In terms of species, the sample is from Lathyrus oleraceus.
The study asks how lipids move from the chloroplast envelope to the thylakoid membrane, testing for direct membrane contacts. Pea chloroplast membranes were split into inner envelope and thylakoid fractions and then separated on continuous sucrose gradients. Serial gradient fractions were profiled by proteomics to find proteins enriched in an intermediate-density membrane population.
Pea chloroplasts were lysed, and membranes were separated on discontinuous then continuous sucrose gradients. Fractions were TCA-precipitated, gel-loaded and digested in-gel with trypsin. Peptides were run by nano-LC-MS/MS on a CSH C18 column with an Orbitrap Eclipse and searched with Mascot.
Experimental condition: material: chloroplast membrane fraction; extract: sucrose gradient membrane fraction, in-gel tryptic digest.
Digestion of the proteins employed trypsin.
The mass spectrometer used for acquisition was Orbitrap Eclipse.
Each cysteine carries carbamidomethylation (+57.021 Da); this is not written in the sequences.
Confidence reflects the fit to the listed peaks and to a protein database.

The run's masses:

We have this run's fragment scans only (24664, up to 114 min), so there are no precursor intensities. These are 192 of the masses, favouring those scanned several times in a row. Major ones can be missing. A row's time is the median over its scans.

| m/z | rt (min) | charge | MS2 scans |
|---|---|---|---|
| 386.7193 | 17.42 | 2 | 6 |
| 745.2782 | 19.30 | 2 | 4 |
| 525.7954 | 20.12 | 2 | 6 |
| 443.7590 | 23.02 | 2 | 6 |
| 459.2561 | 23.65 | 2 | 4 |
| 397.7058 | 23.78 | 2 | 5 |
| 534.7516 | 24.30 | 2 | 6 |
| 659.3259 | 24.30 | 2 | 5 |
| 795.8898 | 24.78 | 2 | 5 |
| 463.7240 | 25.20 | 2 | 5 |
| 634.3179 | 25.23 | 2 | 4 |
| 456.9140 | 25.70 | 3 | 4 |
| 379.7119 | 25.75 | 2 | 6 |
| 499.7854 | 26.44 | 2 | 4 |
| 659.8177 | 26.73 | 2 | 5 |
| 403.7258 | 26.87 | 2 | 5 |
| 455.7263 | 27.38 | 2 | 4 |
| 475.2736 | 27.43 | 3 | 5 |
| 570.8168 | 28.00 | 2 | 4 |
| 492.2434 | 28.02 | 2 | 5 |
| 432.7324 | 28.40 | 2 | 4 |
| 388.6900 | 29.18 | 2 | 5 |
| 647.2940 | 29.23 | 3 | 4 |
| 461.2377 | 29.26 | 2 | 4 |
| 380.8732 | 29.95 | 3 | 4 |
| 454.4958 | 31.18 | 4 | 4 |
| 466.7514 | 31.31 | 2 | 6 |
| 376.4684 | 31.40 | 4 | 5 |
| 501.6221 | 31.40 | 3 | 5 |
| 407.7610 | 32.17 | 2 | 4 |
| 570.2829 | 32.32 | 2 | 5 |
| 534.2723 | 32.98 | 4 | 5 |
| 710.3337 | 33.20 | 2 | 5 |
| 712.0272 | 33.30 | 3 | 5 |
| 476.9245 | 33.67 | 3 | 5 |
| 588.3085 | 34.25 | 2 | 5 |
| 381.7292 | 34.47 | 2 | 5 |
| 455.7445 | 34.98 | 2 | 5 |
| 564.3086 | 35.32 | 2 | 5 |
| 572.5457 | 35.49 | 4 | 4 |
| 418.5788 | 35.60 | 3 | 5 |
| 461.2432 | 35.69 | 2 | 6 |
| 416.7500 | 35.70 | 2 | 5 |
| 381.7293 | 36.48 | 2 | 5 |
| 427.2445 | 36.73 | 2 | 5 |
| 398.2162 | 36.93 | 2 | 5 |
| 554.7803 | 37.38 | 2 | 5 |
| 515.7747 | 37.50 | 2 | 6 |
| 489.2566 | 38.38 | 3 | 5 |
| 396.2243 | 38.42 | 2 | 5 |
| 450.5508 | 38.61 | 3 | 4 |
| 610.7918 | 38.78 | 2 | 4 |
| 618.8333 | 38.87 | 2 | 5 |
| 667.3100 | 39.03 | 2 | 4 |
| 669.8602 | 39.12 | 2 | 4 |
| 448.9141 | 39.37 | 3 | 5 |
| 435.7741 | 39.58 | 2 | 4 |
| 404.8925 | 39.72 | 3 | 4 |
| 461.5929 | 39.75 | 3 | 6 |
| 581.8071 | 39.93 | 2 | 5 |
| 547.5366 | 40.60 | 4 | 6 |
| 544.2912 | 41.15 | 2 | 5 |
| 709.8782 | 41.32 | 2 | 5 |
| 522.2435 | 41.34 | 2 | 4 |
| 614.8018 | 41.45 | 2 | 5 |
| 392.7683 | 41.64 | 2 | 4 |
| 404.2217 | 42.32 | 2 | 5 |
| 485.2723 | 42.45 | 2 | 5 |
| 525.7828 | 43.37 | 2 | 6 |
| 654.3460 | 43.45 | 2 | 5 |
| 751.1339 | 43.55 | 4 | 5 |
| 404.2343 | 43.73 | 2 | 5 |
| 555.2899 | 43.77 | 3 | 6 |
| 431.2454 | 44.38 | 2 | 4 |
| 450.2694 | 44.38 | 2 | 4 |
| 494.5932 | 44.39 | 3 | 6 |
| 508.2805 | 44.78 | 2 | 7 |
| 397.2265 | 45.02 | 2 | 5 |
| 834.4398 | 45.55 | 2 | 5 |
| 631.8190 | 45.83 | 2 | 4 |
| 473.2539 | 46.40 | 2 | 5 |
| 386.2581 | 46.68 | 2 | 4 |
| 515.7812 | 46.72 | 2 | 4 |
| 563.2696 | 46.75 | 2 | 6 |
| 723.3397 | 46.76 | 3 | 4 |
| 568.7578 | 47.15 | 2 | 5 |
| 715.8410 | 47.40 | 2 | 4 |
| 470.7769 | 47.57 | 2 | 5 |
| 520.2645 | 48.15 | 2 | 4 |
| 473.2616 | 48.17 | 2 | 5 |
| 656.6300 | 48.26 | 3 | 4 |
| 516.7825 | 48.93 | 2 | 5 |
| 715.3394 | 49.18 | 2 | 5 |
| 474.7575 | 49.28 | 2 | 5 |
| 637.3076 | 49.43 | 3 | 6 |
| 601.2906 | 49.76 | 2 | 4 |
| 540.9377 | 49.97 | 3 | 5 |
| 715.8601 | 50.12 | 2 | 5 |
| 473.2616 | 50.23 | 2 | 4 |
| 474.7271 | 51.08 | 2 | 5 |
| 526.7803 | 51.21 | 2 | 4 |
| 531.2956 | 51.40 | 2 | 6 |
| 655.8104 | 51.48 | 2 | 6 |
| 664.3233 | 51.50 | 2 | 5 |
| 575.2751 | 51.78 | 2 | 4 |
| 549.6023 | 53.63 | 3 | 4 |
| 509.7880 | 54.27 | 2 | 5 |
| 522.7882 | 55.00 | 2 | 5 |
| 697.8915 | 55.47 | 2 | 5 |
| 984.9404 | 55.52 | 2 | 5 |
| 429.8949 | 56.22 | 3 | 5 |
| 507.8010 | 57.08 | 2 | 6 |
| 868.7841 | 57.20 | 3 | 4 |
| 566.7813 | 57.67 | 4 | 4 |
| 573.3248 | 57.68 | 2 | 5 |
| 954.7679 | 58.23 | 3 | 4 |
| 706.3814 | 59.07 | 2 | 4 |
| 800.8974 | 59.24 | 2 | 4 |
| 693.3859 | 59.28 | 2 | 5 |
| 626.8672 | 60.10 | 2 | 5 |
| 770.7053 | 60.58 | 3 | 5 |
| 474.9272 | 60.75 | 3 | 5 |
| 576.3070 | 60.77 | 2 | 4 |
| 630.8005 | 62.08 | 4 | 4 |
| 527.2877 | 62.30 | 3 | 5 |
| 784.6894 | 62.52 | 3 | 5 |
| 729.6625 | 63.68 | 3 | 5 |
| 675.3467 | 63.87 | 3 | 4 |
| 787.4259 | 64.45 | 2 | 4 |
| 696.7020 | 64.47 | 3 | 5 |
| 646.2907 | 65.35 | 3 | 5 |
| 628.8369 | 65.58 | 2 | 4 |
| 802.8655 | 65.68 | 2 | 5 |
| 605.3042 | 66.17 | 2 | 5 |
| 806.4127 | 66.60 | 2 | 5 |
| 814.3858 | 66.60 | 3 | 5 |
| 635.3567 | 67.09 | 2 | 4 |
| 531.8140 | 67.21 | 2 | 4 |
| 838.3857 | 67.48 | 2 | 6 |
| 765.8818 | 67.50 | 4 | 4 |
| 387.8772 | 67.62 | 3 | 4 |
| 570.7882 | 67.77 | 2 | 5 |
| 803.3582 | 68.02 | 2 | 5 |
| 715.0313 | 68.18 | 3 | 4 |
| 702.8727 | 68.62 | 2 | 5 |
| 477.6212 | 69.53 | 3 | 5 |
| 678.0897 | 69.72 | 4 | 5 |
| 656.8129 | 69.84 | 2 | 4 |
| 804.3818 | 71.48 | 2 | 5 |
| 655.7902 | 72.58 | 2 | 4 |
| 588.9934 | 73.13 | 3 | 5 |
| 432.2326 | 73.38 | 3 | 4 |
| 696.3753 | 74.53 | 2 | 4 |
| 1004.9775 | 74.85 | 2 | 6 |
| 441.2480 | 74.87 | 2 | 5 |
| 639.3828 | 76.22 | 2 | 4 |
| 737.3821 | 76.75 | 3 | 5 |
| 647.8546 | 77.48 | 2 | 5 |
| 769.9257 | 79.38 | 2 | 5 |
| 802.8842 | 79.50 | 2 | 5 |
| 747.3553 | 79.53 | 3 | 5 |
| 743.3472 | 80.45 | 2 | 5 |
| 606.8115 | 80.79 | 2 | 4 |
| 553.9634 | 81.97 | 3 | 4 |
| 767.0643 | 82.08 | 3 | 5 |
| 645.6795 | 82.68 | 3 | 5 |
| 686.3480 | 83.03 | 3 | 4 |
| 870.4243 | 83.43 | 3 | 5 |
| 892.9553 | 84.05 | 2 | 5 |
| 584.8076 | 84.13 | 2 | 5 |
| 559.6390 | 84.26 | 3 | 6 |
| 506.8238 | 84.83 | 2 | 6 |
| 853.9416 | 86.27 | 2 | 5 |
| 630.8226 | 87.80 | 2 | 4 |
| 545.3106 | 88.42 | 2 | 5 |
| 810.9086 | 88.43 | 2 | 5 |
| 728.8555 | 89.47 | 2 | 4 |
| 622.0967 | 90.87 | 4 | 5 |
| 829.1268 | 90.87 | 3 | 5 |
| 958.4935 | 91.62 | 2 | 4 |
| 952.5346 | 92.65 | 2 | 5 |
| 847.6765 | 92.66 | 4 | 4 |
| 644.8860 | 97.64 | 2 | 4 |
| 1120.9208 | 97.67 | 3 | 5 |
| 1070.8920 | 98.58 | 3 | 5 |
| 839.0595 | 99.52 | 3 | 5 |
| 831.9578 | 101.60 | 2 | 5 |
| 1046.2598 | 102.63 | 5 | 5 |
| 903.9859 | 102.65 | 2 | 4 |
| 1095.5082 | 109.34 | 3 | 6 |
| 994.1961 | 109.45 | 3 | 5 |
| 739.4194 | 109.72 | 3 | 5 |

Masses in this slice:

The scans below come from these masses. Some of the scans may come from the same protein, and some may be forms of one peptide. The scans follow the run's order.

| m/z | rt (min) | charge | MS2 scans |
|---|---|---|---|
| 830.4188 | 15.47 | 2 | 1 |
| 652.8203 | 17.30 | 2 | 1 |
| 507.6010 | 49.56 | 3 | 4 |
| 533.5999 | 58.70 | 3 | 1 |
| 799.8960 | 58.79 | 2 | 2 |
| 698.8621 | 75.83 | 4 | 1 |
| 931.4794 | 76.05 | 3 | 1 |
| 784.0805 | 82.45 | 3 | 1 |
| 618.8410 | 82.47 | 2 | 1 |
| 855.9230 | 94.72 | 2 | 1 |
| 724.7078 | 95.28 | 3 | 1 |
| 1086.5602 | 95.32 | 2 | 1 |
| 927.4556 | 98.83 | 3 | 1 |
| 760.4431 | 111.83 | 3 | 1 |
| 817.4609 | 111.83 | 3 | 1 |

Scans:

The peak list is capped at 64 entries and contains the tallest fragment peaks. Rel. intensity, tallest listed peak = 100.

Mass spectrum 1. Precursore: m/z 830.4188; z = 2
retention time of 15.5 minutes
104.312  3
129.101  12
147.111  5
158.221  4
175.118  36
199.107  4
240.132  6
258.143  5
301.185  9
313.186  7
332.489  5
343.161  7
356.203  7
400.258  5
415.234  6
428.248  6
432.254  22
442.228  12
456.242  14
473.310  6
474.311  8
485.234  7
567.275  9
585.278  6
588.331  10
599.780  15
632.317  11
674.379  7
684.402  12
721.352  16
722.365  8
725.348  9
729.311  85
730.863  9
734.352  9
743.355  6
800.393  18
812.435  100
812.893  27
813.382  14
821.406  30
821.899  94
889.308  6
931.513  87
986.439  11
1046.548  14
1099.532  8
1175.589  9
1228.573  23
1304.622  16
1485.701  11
What each peak is:
- 175.12: y1
- 432.25: y3
- 674.38: y5
- 931.51: y8
- 1046.55: y9
- 1175.59: y10
- 1304.62: y11
- 730.86: y12++
- 356.20: b3
- 729.31: b6
- 986.44: b9
- 1099.53: b10
- 1228.57: b11
- 1485.70: b13
- 743.36: b13++
- 734.35: b13-H2O++
- 821.41: precursor-H2O++
- 821.90: precursor-NH3++
- 240.13: int EK-H2O
- 258.14: int EK
Assignment: AQREEDSVALEKER, 0.99
From: SLH domain-containing protein (KIW84_012805, A0A9D5BIE7)

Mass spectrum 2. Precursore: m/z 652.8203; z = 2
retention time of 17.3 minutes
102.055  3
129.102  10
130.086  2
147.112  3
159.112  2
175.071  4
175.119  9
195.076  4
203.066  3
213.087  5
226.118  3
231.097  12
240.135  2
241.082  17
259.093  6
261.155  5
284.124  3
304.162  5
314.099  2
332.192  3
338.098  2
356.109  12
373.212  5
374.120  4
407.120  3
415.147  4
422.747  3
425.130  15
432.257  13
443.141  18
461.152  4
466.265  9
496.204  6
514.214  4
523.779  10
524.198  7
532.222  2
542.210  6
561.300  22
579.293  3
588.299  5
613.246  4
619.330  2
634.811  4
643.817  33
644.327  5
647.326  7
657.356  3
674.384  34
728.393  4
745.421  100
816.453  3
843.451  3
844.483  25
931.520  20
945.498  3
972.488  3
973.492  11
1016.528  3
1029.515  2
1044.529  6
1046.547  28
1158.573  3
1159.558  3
Against scan 1, the neutral mass is about 355.20 Da lighter. Shared peaks include that scan's y1, y3, y5, y8 and y9. Moved by the same mass: that scan's b6 to 374.12 (b3 here).
What each peak is:
- 175.12: y1
- 304.16: y2
- 432.26: y3
- 561.30: y4
- 674.38: y5
- 745.42: y6
- 373.21: y6++
- 844.48: y7
- 422.75: y7++
- 931.52: y8
- 466.27: y8++
- 1046.55: y9
- 523.78: y9++
- 588.30: y10++
- 259.09: b2
- 374.12: b3
- 461.15: b4
- 657.36: y5-NH3
- 728.39: y6-NH3
- 1029.52: y9-NH3
- 1158.57: y10-NH3
- 579.29: y10-H2O++
- 241.08: b2-H2O
- 356.11: b3-H2O
- 443.14: b4-H2O
- 542.21: b5-H2O
- 613.25: b6-H2O
- 102.06: a1
- 231.10: a2
- 643.82: precursor-H2O++
- 175.07: int DS-CO
- 203.07: int DS
Assignment: EEDSVALEKER, 0.99
From: SLH domain-containing protein (KIW84_012805, A0A9D5BIE7)

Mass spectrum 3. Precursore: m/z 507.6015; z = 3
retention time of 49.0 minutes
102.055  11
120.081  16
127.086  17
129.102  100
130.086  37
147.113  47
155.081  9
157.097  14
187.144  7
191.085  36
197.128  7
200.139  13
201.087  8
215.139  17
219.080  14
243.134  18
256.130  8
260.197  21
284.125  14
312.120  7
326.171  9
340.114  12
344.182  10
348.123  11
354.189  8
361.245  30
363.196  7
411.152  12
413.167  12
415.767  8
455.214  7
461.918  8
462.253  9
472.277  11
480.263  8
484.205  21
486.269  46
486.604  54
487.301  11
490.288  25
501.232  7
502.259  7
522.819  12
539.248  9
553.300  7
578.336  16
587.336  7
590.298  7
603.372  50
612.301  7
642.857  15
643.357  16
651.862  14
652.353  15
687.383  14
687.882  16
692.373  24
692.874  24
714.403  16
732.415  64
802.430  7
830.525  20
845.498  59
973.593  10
What each peak is:
- 147.11: y1
- 260.20: y2
- 361.25: y3
- 490.29: y4
- 603.37: y5
- 732.42: y6
- 845.50: y7
- 973.59: y8
- 487.30: y8++
- 522.82: y9++
- 587.34: y10++
- 651.86: y11++
- 687.38: y12++
- 219.08: b2
- 348.12: b3
- 129.10: y1-H2O
- 130.09: y1-NH3
- 472.28: y4-H2O
- 714.40: y6-H2O
- 578.34: y10-H2O++
- 642.86: y11-H2O++
- 155.08: b2-CH4SO
- 284.13: b3-CH4SO
- 413.17: b4-CH4SO
- 484.21: b5-CH4SO
- 612.30: b6-CH4SO
- 191.09: a2
- 486.27: precursor-CH4SO+++
- 187.14: int TL-CO
- 197.13: int TL-H2O
- 200.14: int AK
- 201.09: int AE
- 215.14: int TL
- 243.13: int LE
- 326.17: int LET-H2O
- 344.18: int LET
- 102.06: imm. E
- 486.60: precursor-CH4SO+++ 13C
- 643.36: y11-H2O++ 13C
- 687.88: y12++ 13C
Assignment: M[+15.9949]AEEAKLELETLK, 0.99
From: SLH domain-containing protein (KIW84_012805, A0A9D5BIE7)

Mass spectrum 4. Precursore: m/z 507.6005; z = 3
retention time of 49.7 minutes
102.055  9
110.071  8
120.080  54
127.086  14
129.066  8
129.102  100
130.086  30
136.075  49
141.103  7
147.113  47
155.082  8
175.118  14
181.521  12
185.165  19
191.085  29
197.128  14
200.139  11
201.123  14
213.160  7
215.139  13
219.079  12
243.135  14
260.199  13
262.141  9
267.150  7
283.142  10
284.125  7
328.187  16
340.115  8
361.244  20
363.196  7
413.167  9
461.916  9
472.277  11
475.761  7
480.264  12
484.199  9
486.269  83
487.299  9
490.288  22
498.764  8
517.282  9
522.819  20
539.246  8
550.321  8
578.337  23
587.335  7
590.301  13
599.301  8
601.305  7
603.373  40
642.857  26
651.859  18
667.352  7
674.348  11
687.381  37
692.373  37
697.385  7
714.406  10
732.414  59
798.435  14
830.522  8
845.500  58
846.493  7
The same precursor as scan 3. Shared peaks include scan 3's y5, y6, y7, y8++, y9++, y10++, y11++ and y12++.
What each peak is:
- 147.11: y1
- 260.20: y2
- 361.24: y3
- 490.29: y4
- 603.37: y5
- 732.41: y6
- 845.50: y7
- 487.30: y8++
- 522.82: y9++
- 587.34: y10++
- 651.86: y11++
- 687.38: y12++
- 219.08: b2
- 129.10: y1-H2O
- 130.09: y1-NH3
- 472.28: y4-H2O
- 714.41: y6-H2O
- 578.34: y10-H2O++
- 642.86: y11-H2O++
- 155.08: b2-CH4SO
- 284.13: b3-CH4SO
- 413.17: b4-CH4SO
- 191.09: a2
- 486.27: precursor-CH4SO+++
- 197.13: int TL-H2O
- 200.14: int AK
- 215.14: int TL
- 243.14: int LE
- 102.06: imm. E
Assignment: M[+15.9949]AEEAKLELETLK, 0.99
From: SLH domain-containing protein (KIW84_012805, A0A9D5BIE7)

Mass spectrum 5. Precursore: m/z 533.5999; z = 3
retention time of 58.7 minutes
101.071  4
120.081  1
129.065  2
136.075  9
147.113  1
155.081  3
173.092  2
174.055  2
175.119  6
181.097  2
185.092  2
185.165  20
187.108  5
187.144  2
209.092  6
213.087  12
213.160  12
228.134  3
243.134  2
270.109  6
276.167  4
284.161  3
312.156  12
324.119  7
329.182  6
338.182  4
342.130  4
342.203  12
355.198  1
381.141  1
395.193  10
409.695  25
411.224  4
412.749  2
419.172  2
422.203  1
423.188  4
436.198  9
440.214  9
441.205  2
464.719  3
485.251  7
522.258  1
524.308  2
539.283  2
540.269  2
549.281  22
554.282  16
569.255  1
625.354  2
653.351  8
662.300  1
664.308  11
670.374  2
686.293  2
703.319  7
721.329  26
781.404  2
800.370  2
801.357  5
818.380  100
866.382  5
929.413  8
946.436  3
What each peak is:
- 175.12: y1
- 276.17: y2
- 436.20: y3
- 549.28: y4
- 664.31: y5
- 721.33: y6
- 818.38: y7
- 409.70: y7++
- 946.44: y8
- 213.16: b2
- 342.20: b3
- 554.28: b5
- 653.35: b6
- 781.40: b7
- 419.17: y3-NH3
- 703.32: y6-H2O
- 800.37: y7-H2O
- 801.36: y7-NH3
- 929.41: y8-NH3
- 464.72: y8-H2O++
- 185.17: a2
- 625.35: a6
- 155.08: int PG
- 185.09: int PD-CO
- 213.09: int PD
- 228.13: int VQ
- 243.13: int IE
- 270.11: int PGD
- 312.16: int PDV
- 324.12: int EPD-H2O
- 342.13: int EPD
- 440.21: int PDVQ
- 101.07: imm. Q
Assignment: VIEPDVQPGDLCTR, 0.99
From: SLH domain-containing protein (KIW84_012805, A0A9D5BIE7)

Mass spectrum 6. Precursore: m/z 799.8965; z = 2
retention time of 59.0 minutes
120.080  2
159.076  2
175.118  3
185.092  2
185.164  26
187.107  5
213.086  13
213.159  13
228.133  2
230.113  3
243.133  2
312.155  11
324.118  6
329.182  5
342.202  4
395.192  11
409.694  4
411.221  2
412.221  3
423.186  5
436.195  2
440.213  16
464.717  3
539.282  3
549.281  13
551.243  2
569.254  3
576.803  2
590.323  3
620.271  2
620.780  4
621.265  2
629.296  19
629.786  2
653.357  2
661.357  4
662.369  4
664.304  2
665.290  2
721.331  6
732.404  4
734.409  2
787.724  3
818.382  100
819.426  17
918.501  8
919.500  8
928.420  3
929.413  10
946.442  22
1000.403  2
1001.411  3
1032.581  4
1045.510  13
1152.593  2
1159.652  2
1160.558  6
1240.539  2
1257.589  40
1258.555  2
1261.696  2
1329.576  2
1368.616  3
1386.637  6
The same neutral mass as scan 5, at another charge and at about the same time. The peaks in common include scan 5's y1, y3, y4, y5, y6, y7, y7++ and y8.
What each peak is:
- 175.12: y1
- 436.20: y3
- 549.28: y4
- 664.30: y5
- 721.33: y6
- 818.38: y7
- 409.69: y7++
- 946.44: y8
- 1045.51: y9
- 1257.59: y11
- 629.30: y11++
- 1386.64: y12
- 213.16: b2
- 342.20: b3
- 653.36: b6
- 928.42: y8-H2O
- 929.41: y8-NH3
- 464.72: y8-H2O++
- 620.78: y11-NH3++
- 1368.62: y12-H2O
- 185.16: a2
- 185.09: int PD-CO
- 213.09: int PD
- 228.13: int VQ
- 243.13: int IE
- 312.16: int PDV
- 440.21: int PDVQ
Assignment: VIEPDVQPGDLCTR, 0.99
From: SLH domain-containing protein (KIW84_012805, A0A9D5BIE7)

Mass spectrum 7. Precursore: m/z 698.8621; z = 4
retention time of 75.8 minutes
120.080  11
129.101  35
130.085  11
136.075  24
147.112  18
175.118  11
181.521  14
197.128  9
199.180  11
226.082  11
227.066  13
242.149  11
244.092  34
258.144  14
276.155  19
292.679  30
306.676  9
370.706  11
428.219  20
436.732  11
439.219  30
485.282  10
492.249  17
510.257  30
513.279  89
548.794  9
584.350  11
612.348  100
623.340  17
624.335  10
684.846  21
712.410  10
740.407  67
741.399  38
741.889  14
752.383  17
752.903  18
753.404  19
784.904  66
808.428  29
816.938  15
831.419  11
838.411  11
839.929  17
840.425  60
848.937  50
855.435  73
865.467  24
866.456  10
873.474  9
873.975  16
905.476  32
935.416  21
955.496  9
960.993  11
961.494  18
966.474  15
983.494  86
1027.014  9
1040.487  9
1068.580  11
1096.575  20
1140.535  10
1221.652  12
What each peak is:
- 147.11: y1
- 276.16: y2
- 439.22: y3
- 510.26: y4
- 623.34: y5
- 752.38: y6
- 865.47: y7
- 1221.65: y10
- 684.85: y11++
- 784.90: y13++
- 848.94: y14++
- 905.48: y15++
- 1027.01: y17++
- 513.28: b4
- 612.35: b5
- 306.68: b5++
- 740.41: b6
- 370.71: b6++
- 855.44: b7
- 428.22: b7++
- 983.49: b8
- 492.25: b8++
- 1096.58: b9
- 548.79: b9++
- 129.10: y1-H2O
- 130.09: y1-NH3
- 258.14: y2-H2O
- 752.90: y13-CH4SO++
- 816.94: y14-CH4SO++
- 839.93: y14-H2O++
- 840.43: y14-NH3++
- 873.47: y15-CH4SO++
- 960.99: y16-NH3++
- 838.41: b7-NH3
- 966.47: b8-NH3
- 485.28: a4
- 584.35: a5
- 712.41: a6
- 955.50: a8
- 1068.58: a9
- 226.08: int NE-H2O
- 242.15: int QL
- 244.09: int NE
- 136.08: imm. Y
- 753.40: y13-CH4SO++ 13C
- 873.98: y15-CH4SO++ 13C
- 961.49: y16-NH3++ 13C
Assignment: LRNEVQDQLQSLM[+15.9949]NNKLEIAYEK, 0.99
From: SLH domain-containing protein (KIW84_012805, A0A9D5BIE7)

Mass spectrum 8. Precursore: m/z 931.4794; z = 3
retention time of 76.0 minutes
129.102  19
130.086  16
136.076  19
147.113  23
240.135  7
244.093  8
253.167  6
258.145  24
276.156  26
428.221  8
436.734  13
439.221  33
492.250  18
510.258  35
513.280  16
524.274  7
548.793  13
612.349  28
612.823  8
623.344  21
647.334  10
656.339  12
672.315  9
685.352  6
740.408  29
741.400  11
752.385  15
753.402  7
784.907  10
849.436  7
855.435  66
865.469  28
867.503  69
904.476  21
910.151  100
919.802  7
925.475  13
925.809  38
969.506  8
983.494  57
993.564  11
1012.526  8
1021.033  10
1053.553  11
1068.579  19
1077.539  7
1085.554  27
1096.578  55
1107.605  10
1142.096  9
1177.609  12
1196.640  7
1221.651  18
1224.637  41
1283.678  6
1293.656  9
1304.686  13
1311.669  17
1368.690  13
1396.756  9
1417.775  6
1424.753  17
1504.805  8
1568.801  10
Same neutral mass as scan 7, at another charge and at about the same time. Recurring here: scan 7's y2, y3, y4, y5, y6, y7, y10 and y13++.
What each peak is:
- 147.11: y1
- 276.16: y2
- 439.22: y3
- 510.26: y4
- 623.34: y5
- 752.39: y6
- 865.47: y7
- 993.56: y8
- 1107.61: y9
- 1221.65: y10
- 1368.69: y11
- 1568.80: y13
- 784.91: y13++
- 969.51: y16++
- 513.28: b4
- 612.35: b5
- 740.41: b6
- 855.44: b7
- 428.22: b7++
- 983.49: b8
- 492.25: b8++
- 1096.58: b9
- 548.79: b9++
- 1224.64: b10
- 612.82: b10++
- 1311.67: b11
- 656.34: b11++
- 1424.75: b12
- 1021.03: b17++
- 1085.55: b18++
- 1142.10: b19++
- 1177.61: b20++
- 129.10: y1-H2O
- 130.09: y1-NH3
- 258.15: y2-H2O
- 1304.69: y11-CH4SO
- 1417.78: y12-CH4SO
- 1504.81: y13-CH4SO
- 253.17: b2-NH3
- 1293.66: b11-H2O
- 647.33: b11-H2O++
- 1012.53: b17-NH3++
- 1068.58: a9
- 1196.64: a10
- 1283.68: a11
- 1396.76: a12
- 910.15: precursor-CH4SO+++
- 925.48: precursor-H2O+++
- 925.81: precursor-NH3+++
- 244.09: int NE
- 136.08: imm. Y
Assignment: LRNEVQDQLQSLM[+15.9949]NNKLEIAYEK, 0.99
From: SLH domain-containing protein (KIW84_012805, A0A9D5BIE7)

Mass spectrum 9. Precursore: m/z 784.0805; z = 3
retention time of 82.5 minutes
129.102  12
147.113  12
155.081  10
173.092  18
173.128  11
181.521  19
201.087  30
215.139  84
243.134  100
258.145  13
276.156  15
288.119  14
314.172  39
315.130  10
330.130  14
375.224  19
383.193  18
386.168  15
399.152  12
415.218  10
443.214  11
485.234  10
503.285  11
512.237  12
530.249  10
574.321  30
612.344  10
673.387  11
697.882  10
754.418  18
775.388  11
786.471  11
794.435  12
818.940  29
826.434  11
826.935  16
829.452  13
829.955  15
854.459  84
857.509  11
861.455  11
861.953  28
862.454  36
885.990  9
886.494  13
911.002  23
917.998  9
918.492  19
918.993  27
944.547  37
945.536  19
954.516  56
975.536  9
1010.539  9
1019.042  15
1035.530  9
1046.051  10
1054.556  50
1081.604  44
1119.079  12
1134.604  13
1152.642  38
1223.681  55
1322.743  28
What each peak is:
- 147.11: y1
- 276.16: y2
- 375.22: y3
- 503.29: y4
- 574.32: y5
- 673.39: y6
- 786.47: y7
- 857.51: y8
- 944.55: y9
- 1081.60: y10
- 1152.64: y11
- 1223.68: y12
- 612.34: y12++
- 1322.74: y13
- 754.42: y15++
- 818.94: y16++
- 854.46: y17++
- 911.00: y18++
- 954.52: y19++
- 1019.04: y20++
- 1054.56: y21++
- 1119.08: y22++
- 243.13: b2
- 314.17: b3
- 443.21: b4
- 530.25: b5
- 129.10: y1-H2O
- 258.15: y2-H2O
- 1010.54: y20-NH3++
- 1046.05: y21-NH3++
- 512.24: b5-H2O
- 215.14: a2
- 415.22: a4
- 173.09: int EA-CO
- 201.09: int EA
- 288.12: int AES
- 315.13: int AEN
- 330.13: int EAE
- 386.17: int AENA
Assignment: IEAESIAENAVAAHSALVAQVEK, 0.99
From: SLH domain-containing protein (KIW84_012805, A0A9D5BIE7)

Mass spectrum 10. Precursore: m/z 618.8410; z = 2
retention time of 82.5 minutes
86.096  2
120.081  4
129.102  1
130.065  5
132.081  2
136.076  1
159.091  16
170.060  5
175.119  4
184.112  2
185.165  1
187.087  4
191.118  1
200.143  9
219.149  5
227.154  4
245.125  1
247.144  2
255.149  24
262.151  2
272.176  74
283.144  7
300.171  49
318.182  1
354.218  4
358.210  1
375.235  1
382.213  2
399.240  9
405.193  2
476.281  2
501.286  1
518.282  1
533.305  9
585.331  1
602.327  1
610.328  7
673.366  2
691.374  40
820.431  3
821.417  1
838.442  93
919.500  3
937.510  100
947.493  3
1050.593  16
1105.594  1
What each peak is:
- 175.12: y1
- 262.15: y2
- 375.24: y3
- 476.28: y4
- 533.31: y5
- 691.37: y7
- 838.44: y8
- 937.51: y9
- 1050.59: y10
- 300.17: b2
- 399.24: b3
- 245.13: y2-NH3
- 358.21: y3-NH3
- 602.33: y6-H2O
- 673.37: y7-H2O
- 820.43: y8-H2O
- 821.42: y8-NH3
- 919.50: y9-H2O
- 272.18: a2
- 610.33: precursor-NH3++
- 219.15: int VF-CO
- 247.14: int VF
- 318.18: int VFA
- 86.10: imm. L/I
- 120.08: imm. F
- 159.09: imm. W
Assignment: WLVFASGTLSR, 0.99
From: SLH domain-containing protein (KIW84_012805, A0A9D5BIE7)

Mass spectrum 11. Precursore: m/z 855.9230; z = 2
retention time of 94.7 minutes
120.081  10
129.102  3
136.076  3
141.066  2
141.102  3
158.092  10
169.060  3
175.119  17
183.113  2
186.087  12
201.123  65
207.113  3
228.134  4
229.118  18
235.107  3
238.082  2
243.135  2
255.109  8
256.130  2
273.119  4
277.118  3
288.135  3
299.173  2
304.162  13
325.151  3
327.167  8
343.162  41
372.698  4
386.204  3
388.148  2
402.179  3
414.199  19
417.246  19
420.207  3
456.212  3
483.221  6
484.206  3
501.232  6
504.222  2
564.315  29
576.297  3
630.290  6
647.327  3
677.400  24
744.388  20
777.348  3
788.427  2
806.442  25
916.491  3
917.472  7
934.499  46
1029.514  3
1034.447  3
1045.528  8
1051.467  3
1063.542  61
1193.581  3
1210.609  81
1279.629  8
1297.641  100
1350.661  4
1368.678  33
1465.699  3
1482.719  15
What each peak is:
- 175.12: y1
- 304.16: y2
- 417.25: y3
- 564.32: y4
- 677.40: y5
- 806.44: y6
- 934.50: y7
- 1063.54: y8
- 1210.61: y9
- 1297.64: y10
- 1368.68: y11
- 1482.72: y12
- 229.12: b2
- 343.16: b3
- 414.20: b4
- 501.23: b5
- 777.35: b7
- 1034.45: b9
- 158.09: y1-NH3
- 788.43: y6-H2O
- 916.49: y7-H2O
- 917.47: y7-NH3
- 1045.53: y8-H2O
- 1193.58: y9-NH3
- 1279.63: y10-H2O
- 1350.66: y11-H2O
- 1465.70: y12-NH3
- 325.15: b3-H2O
- 483.22: b5-H2O
- 484.21: b5-NH3
- 630.29: b6-H2O
- 201.12: a2
- 386.20: a4
- 186.09: int NA
- 207.11: int SF-CO
- 228.13: int IN
- 235.11: int SF
- 243.14: int EL
- 255.11: int NAS-H2O
- 273.12: int NAS
- 277.12: int FE
- 299.17: int INA
- 120.08: imm. F
Assignment: DINASFEQELFLER, 0.99
From: SLH domain-containing protein (KIW84_012805, A0A9D5BIE7)

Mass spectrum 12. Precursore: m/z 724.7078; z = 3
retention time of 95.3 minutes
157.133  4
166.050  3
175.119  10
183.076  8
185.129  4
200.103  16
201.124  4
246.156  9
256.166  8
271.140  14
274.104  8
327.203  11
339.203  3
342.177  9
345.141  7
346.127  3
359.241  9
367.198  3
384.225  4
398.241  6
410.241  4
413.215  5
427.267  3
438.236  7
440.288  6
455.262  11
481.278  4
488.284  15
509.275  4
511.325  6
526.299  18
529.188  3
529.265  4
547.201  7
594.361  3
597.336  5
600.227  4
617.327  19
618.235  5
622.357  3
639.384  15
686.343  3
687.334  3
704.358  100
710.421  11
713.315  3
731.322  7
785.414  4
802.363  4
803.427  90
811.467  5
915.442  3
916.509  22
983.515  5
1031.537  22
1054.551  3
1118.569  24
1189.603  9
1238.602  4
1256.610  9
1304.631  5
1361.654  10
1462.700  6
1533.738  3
What each peak is:
- 175.12: y1
- 246.16: y2
- 359.24: y3
- 488.28: y4
- 617.33: y5
- 704.36: y6
- 803.43: y7
- 916.51: y8
- 1031.54: y9
- 1118.57: y10
- 1189.60: y11
- 1304.63: y12
- 1361.65: y13
- 1462.70: y14
- 1533.74: y15
- 200.10: b2
- 271.14: b3
- 342.18: b4
- 455.26: b5
- 526.30: b6
- 639.38: b7
- 710.42: b8
- 811.47: b9
- 983.52: b11
- 1054.55: b12
- 1256.61: b14
- 686.34: y6-H2O
- 687.33: y6-NH3
- 785.41: y7-H2O
- 183.08: b2-NH3
- 438.24: b5-NH3
- 509.28: b6-NH3
- 622.36: b7-NH3
- 1238.60: b14-H2O
- 427.27: a5
- 157.13: int AL-CO
- 185.13: int AL
- 256.17: int AAL
- 274.10: int TGD
- 327.20: int AALA
- 345.14: int ATGD
- 346.13: int SEE
- 384.23: int QAAL
Assignment: AQAALALATGDASDIVSEELAR, 0.99
From: SLH domain-containing protein (KIW84_012805, A0A9D5BIE7)

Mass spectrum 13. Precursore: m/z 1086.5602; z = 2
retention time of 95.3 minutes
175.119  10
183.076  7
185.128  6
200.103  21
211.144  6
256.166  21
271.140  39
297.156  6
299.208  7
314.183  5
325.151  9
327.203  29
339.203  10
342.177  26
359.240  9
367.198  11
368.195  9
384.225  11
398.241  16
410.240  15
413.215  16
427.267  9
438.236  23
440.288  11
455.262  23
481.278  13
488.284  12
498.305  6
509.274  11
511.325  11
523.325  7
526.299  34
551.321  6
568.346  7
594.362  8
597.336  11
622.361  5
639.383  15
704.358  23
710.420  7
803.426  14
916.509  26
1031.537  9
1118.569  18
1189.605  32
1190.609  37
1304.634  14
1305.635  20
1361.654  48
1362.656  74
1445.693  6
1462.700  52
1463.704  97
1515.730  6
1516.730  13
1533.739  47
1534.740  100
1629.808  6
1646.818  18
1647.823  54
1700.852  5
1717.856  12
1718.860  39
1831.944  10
The same neutral mass as scan 12, at another charge and at about the same time. The peaks in common include that scan's y8, y9, y10, y11, y12, y13, y14 and y15.
What each peak is:
- 175.12: y1
- 359.24: y3
- 488.28: y4
- 704.36: y6
- 803.43: y7
- 916.51: y8
- 1031.54: y9
- 1118.57: y10
- 1189.61: y11
- 1304.63: y12
- 1361.65: y13
- 1462.70: y14
- 1533.74: y15
- 1646.82: y16
- 1717.86: y17
- 200.10: b2
- 271.14: b3
- 342.18: b4
- 455.26: b5
- 526.30: b6
- 639.38: b7
- 710.42: b8
- 1515.73: y15-H2O
- 1629.81: y16-NH3
- 183.08: b2-NH3
- 325.15: b4-NH3
- 438.24: b5-NH3
- 509.27: b6-NH3
- 622.36: b7-NH3
- 314.18: a4
- 427.27: a5
- 498.31: a6
- 185.13: int AL
- 256.17: int AAL
- 327.20: int AALA
- 384.23: int QAAL
- 1190.61: y11 13C
- 1305.64: y12 13C
- 1362.66: y13 13C
Assignment: AQAALALATGDASDIVSEELAR, 0.99
From: SLH domain-containing protein (KIW84_012805, A0A9D5BIE7)

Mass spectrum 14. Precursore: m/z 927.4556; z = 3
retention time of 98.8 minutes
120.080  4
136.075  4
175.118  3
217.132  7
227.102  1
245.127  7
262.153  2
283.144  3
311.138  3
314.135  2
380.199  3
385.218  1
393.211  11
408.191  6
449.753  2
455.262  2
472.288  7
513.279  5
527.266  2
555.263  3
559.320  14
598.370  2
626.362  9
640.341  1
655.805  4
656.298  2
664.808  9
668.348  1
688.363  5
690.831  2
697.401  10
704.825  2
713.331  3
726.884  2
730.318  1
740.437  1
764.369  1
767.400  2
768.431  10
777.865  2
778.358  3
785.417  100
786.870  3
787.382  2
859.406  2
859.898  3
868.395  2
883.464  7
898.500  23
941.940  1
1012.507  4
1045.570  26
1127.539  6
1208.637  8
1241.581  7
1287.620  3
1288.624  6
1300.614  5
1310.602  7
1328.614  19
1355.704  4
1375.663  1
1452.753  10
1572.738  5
What each peak is:
- 175.12: y1
- 262.15: y2
- 472.29: y4
- 559.32: y5
- 688.36: y6
- 785.42: y7
- 393.21: y7++
- 898.50: y8
- 449.75: y8++
- 1045.57: y9
- 1208.64: y10
- 1355.70: y11
- 1452.75: y12
- 726.88: y12++
- 385.22: b3
- 513.28: b4
- 626.36: b5
- 697.40: b6
- 768.43: b7
- 883.46: b8
- 1012.51: b9
- 1127.54: b10
- 1241.58: b11
- 1328.61: b12
- 664.81: b12++
- 713.33: b13++
- 1572.74: b14
- 786.87: b14++
- 868.40: b15++
- 941.94: b16++
- 245.13: y2-NH3
- 455.26: y4-NH3
- 767.40: y7-H2O
- 555.26: b10-H2O++
- 1310.60: b12-H2O
- 655.81: b12-H2O++
- 656.30: b12-NH3++
- 704.83: b13-NH3++
- 777.87: b14-H2O++
- 778.36: b14-NH3++
- 859.41: b15-H2O++
- 859.90: b15-NH3++
- 598.37: a5
- 740.44: a7
- 1300.61: a12
- 227.10: int PE
- 283.14: int FY-CO
- 311.14: int FY
- 314.14: int PES
- 408.19: int PFY
- 668.35: int PFYFL
- 120.08: imm. F
- 136.08: imm. Y
Assignment: RDIQLAADEDNSPFYFLPESPLSR, 0.99
From: SLH domain-containing protein (KIW84_012805, A0A9D5BIE7)

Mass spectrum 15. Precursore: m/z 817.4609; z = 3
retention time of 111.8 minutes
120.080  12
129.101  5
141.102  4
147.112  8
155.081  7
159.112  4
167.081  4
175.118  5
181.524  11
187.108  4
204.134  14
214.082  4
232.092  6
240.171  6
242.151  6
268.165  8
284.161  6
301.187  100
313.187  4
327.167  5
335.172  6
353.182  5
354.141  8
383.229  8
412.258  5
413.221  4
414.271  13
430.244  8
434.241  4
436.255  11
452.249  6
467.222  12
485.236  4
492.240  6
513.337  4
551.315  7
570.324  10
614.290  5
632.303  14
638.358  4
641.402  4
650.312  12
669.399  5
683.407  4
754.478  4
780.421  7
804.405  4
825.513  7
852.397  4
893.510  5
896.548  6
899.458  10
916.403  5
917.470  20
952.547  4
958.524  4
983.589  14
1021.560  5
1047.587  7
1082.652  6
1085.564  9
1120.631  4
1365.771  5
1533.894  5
What each peak is:
- 147.11: y1
- 204.13: y2
- 301.19: y3
- 414.27: y4
- 513.34: y5
- 641.40: y6
- 754.48: y7
- 825.51: y8
- 896.55: y9
- 983.59: y10
- 1082.65: y11
- 683.41: y14++
- 1533.89: y16
- 232.09: b3
- 492.24: b5
- 650.31: b7
- 917.47: b10
- 1085.56: b12
- 129.10: y1-H2O
- 187.11: y2-NH3
- 284.16: y3-NH3
- 214.08: b3-H2O
- 327.17: b4-H2O
- 632.30: b7-H2O
- 899.46: b10-H2O
- 155.08: int PG
- 242.15: int LQ
- 268.17: int PGI
- 313.19: int ALQ
- 353.18: int PAPS
- 383.23: int PSVV
- 436.26: int PGIPA
- 452.25: int PAPSV
- 551.32: int PAPSVV
- 120.08: imm. F
Assignment: SGSLFSAPGIPAPSVVSAALQVIPGK, 0.99
From: SLH domain-containing protein (KIW84_012805, A0A9D5BIE7)

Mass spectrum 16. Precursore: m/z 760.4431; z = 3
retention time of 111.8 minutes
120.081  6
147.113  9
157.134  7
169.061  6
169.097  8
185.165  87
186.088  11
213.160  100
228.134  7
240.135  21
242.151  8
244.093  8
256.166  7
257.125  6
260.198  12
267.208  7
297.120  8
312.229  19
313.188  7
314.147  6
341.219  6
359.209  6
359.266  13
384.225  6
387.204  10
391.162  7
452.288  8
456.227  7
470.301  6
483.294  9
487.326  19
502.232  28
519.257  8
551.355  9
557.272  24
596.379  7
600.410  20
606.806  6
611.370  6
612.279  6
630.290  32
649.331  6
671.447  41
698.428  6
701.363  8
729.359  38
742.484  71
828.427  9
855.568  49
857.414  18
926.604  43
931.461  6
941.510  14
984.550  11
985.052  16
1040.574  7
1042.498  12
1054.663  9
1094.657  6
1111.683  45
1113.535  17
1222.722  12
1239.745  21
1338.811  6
What each peak is:
- 147.11: y1
- 260.20: y2
- 359.27: y3
- 487.33: y4
- 600.41: y5
- 671.45: y6
- 742.48: y7
- 855.57: y8
- 926.60: y9
- 1054.66: y10
- 1111.68: y11
- 1239.75: y12
- 1338.81: y13
- 984.55: y19++
- 213.16: b2
- 312.23: b3
- 551.36: b6
- 698.43: b7
- 941.51: b9
- 1040.57: b10
- 470.30: y4-NH3
- 1094.66: y11-NH3
- 1222.72: y12-NH3
- 185.17: a2
- 169.10: int PA
- 186.09: int QG
- 228.13: int QV
- 240.14: int PAA
- 242.15: int LQ
- 244.09: int DQ
- 256.17: int ALA
- 257.13: int GQA
- 313.19: int QAL
- 314.15: int QGQ
- 341.22: int LQV
- 384.23: int QALA
- 387.20: int PAAF
- 391.16: int FDQ
- 502.23: int PAAFD
- 630.29: int PAAFDQ
- 120.08: imm. F
- 985.05: y19++ 13C
Assignment: VLVPAAFDQVQGQALAALQVLK, 0.99
From: SLH domain-containing protein (KIW84_012805, A0A9D5BIE7)

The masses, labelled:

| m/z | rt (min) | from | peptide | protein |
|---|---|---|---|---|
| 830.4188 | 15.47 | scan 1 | AQREEDSVALEKER | SLH domain-containing protein (A0A9D5BIE7) |
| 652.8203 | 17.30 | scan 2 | EEDSVALEKER | SLH domain-containing protein (A0A9D5BIE7) |
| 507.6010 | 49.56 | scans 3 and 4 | M[+15.9949]AEEAKLELETLK | SLH domain-containing protein (A0A9D5BIE7) |
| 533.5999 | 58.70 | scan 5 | VIEPDVQPGDLCTR | SLH domain-containing protein (A0A9D5BIE7) |
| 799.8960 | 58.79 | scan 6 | VIEPDVQPGDLCTR | SLH domain-containing protein (A0A9D5BIE7) |
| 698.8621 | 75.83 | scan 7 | LRNEVQDQLQSLM[+15.9949]NNKLEIAYEK | SLH domain-containing protein (A0A9D5BIE7) |
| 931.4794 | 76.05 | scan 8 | LRNEVQDQLQSLM[+15.9949]NNKLEIAYEK | SLH domain-containing protein (A0A9D5BIE7) |
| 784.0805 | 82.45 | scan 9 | IEAESIAENAVAAHSALVAQVEK | SLH domain-containing protein (A0A9D5BIE7) |
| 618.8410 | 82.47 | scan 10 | WLVFASGTLSR | SLH domain-containing protein (A0A9D5BIE7) |
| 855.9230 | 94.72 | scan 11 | DINASFEQELFLER | SLH domain-containing protein (A0A9D5BIE7) |
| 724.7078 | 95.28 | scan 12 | AQAALALATGDASDIVSEELAR | SLH domain-containing protein (A0A9D5BIE7) |
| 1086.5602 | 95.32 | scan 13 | AQAALALATGDASDIVSEELAR | SLH domain-containing protein (A0A9D5BIE7) |
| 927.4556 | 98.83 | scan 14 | RDIQLAADEDNSPFYFLPESPLSR | SLH domain-containing protein (A0A9D5BIE7) |
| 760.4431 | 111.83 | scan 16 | VLVPAAFDQVQGQALAALQVLK | SLH domain-containing protein (A0A9D5BIE7) |
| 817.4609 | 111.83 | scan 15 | SGSLFSAPGIPAPSVVSAALQVIPGK | SLH domain-containing protein (A0A9D5BIE7) |

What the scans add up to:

- Scans 1, 2, 3, 4, 5, 6, 7, 8, 9, 10, 11, 12, 13, 14, 15 and 16: 12 peptides of SLH domain-containing protein (KIW84_012805, A0A9D5BIE7). These scans cover residues 428-489, 495-505, 554-577, 651-709, 718-744 and 757-779 of its 983 residues.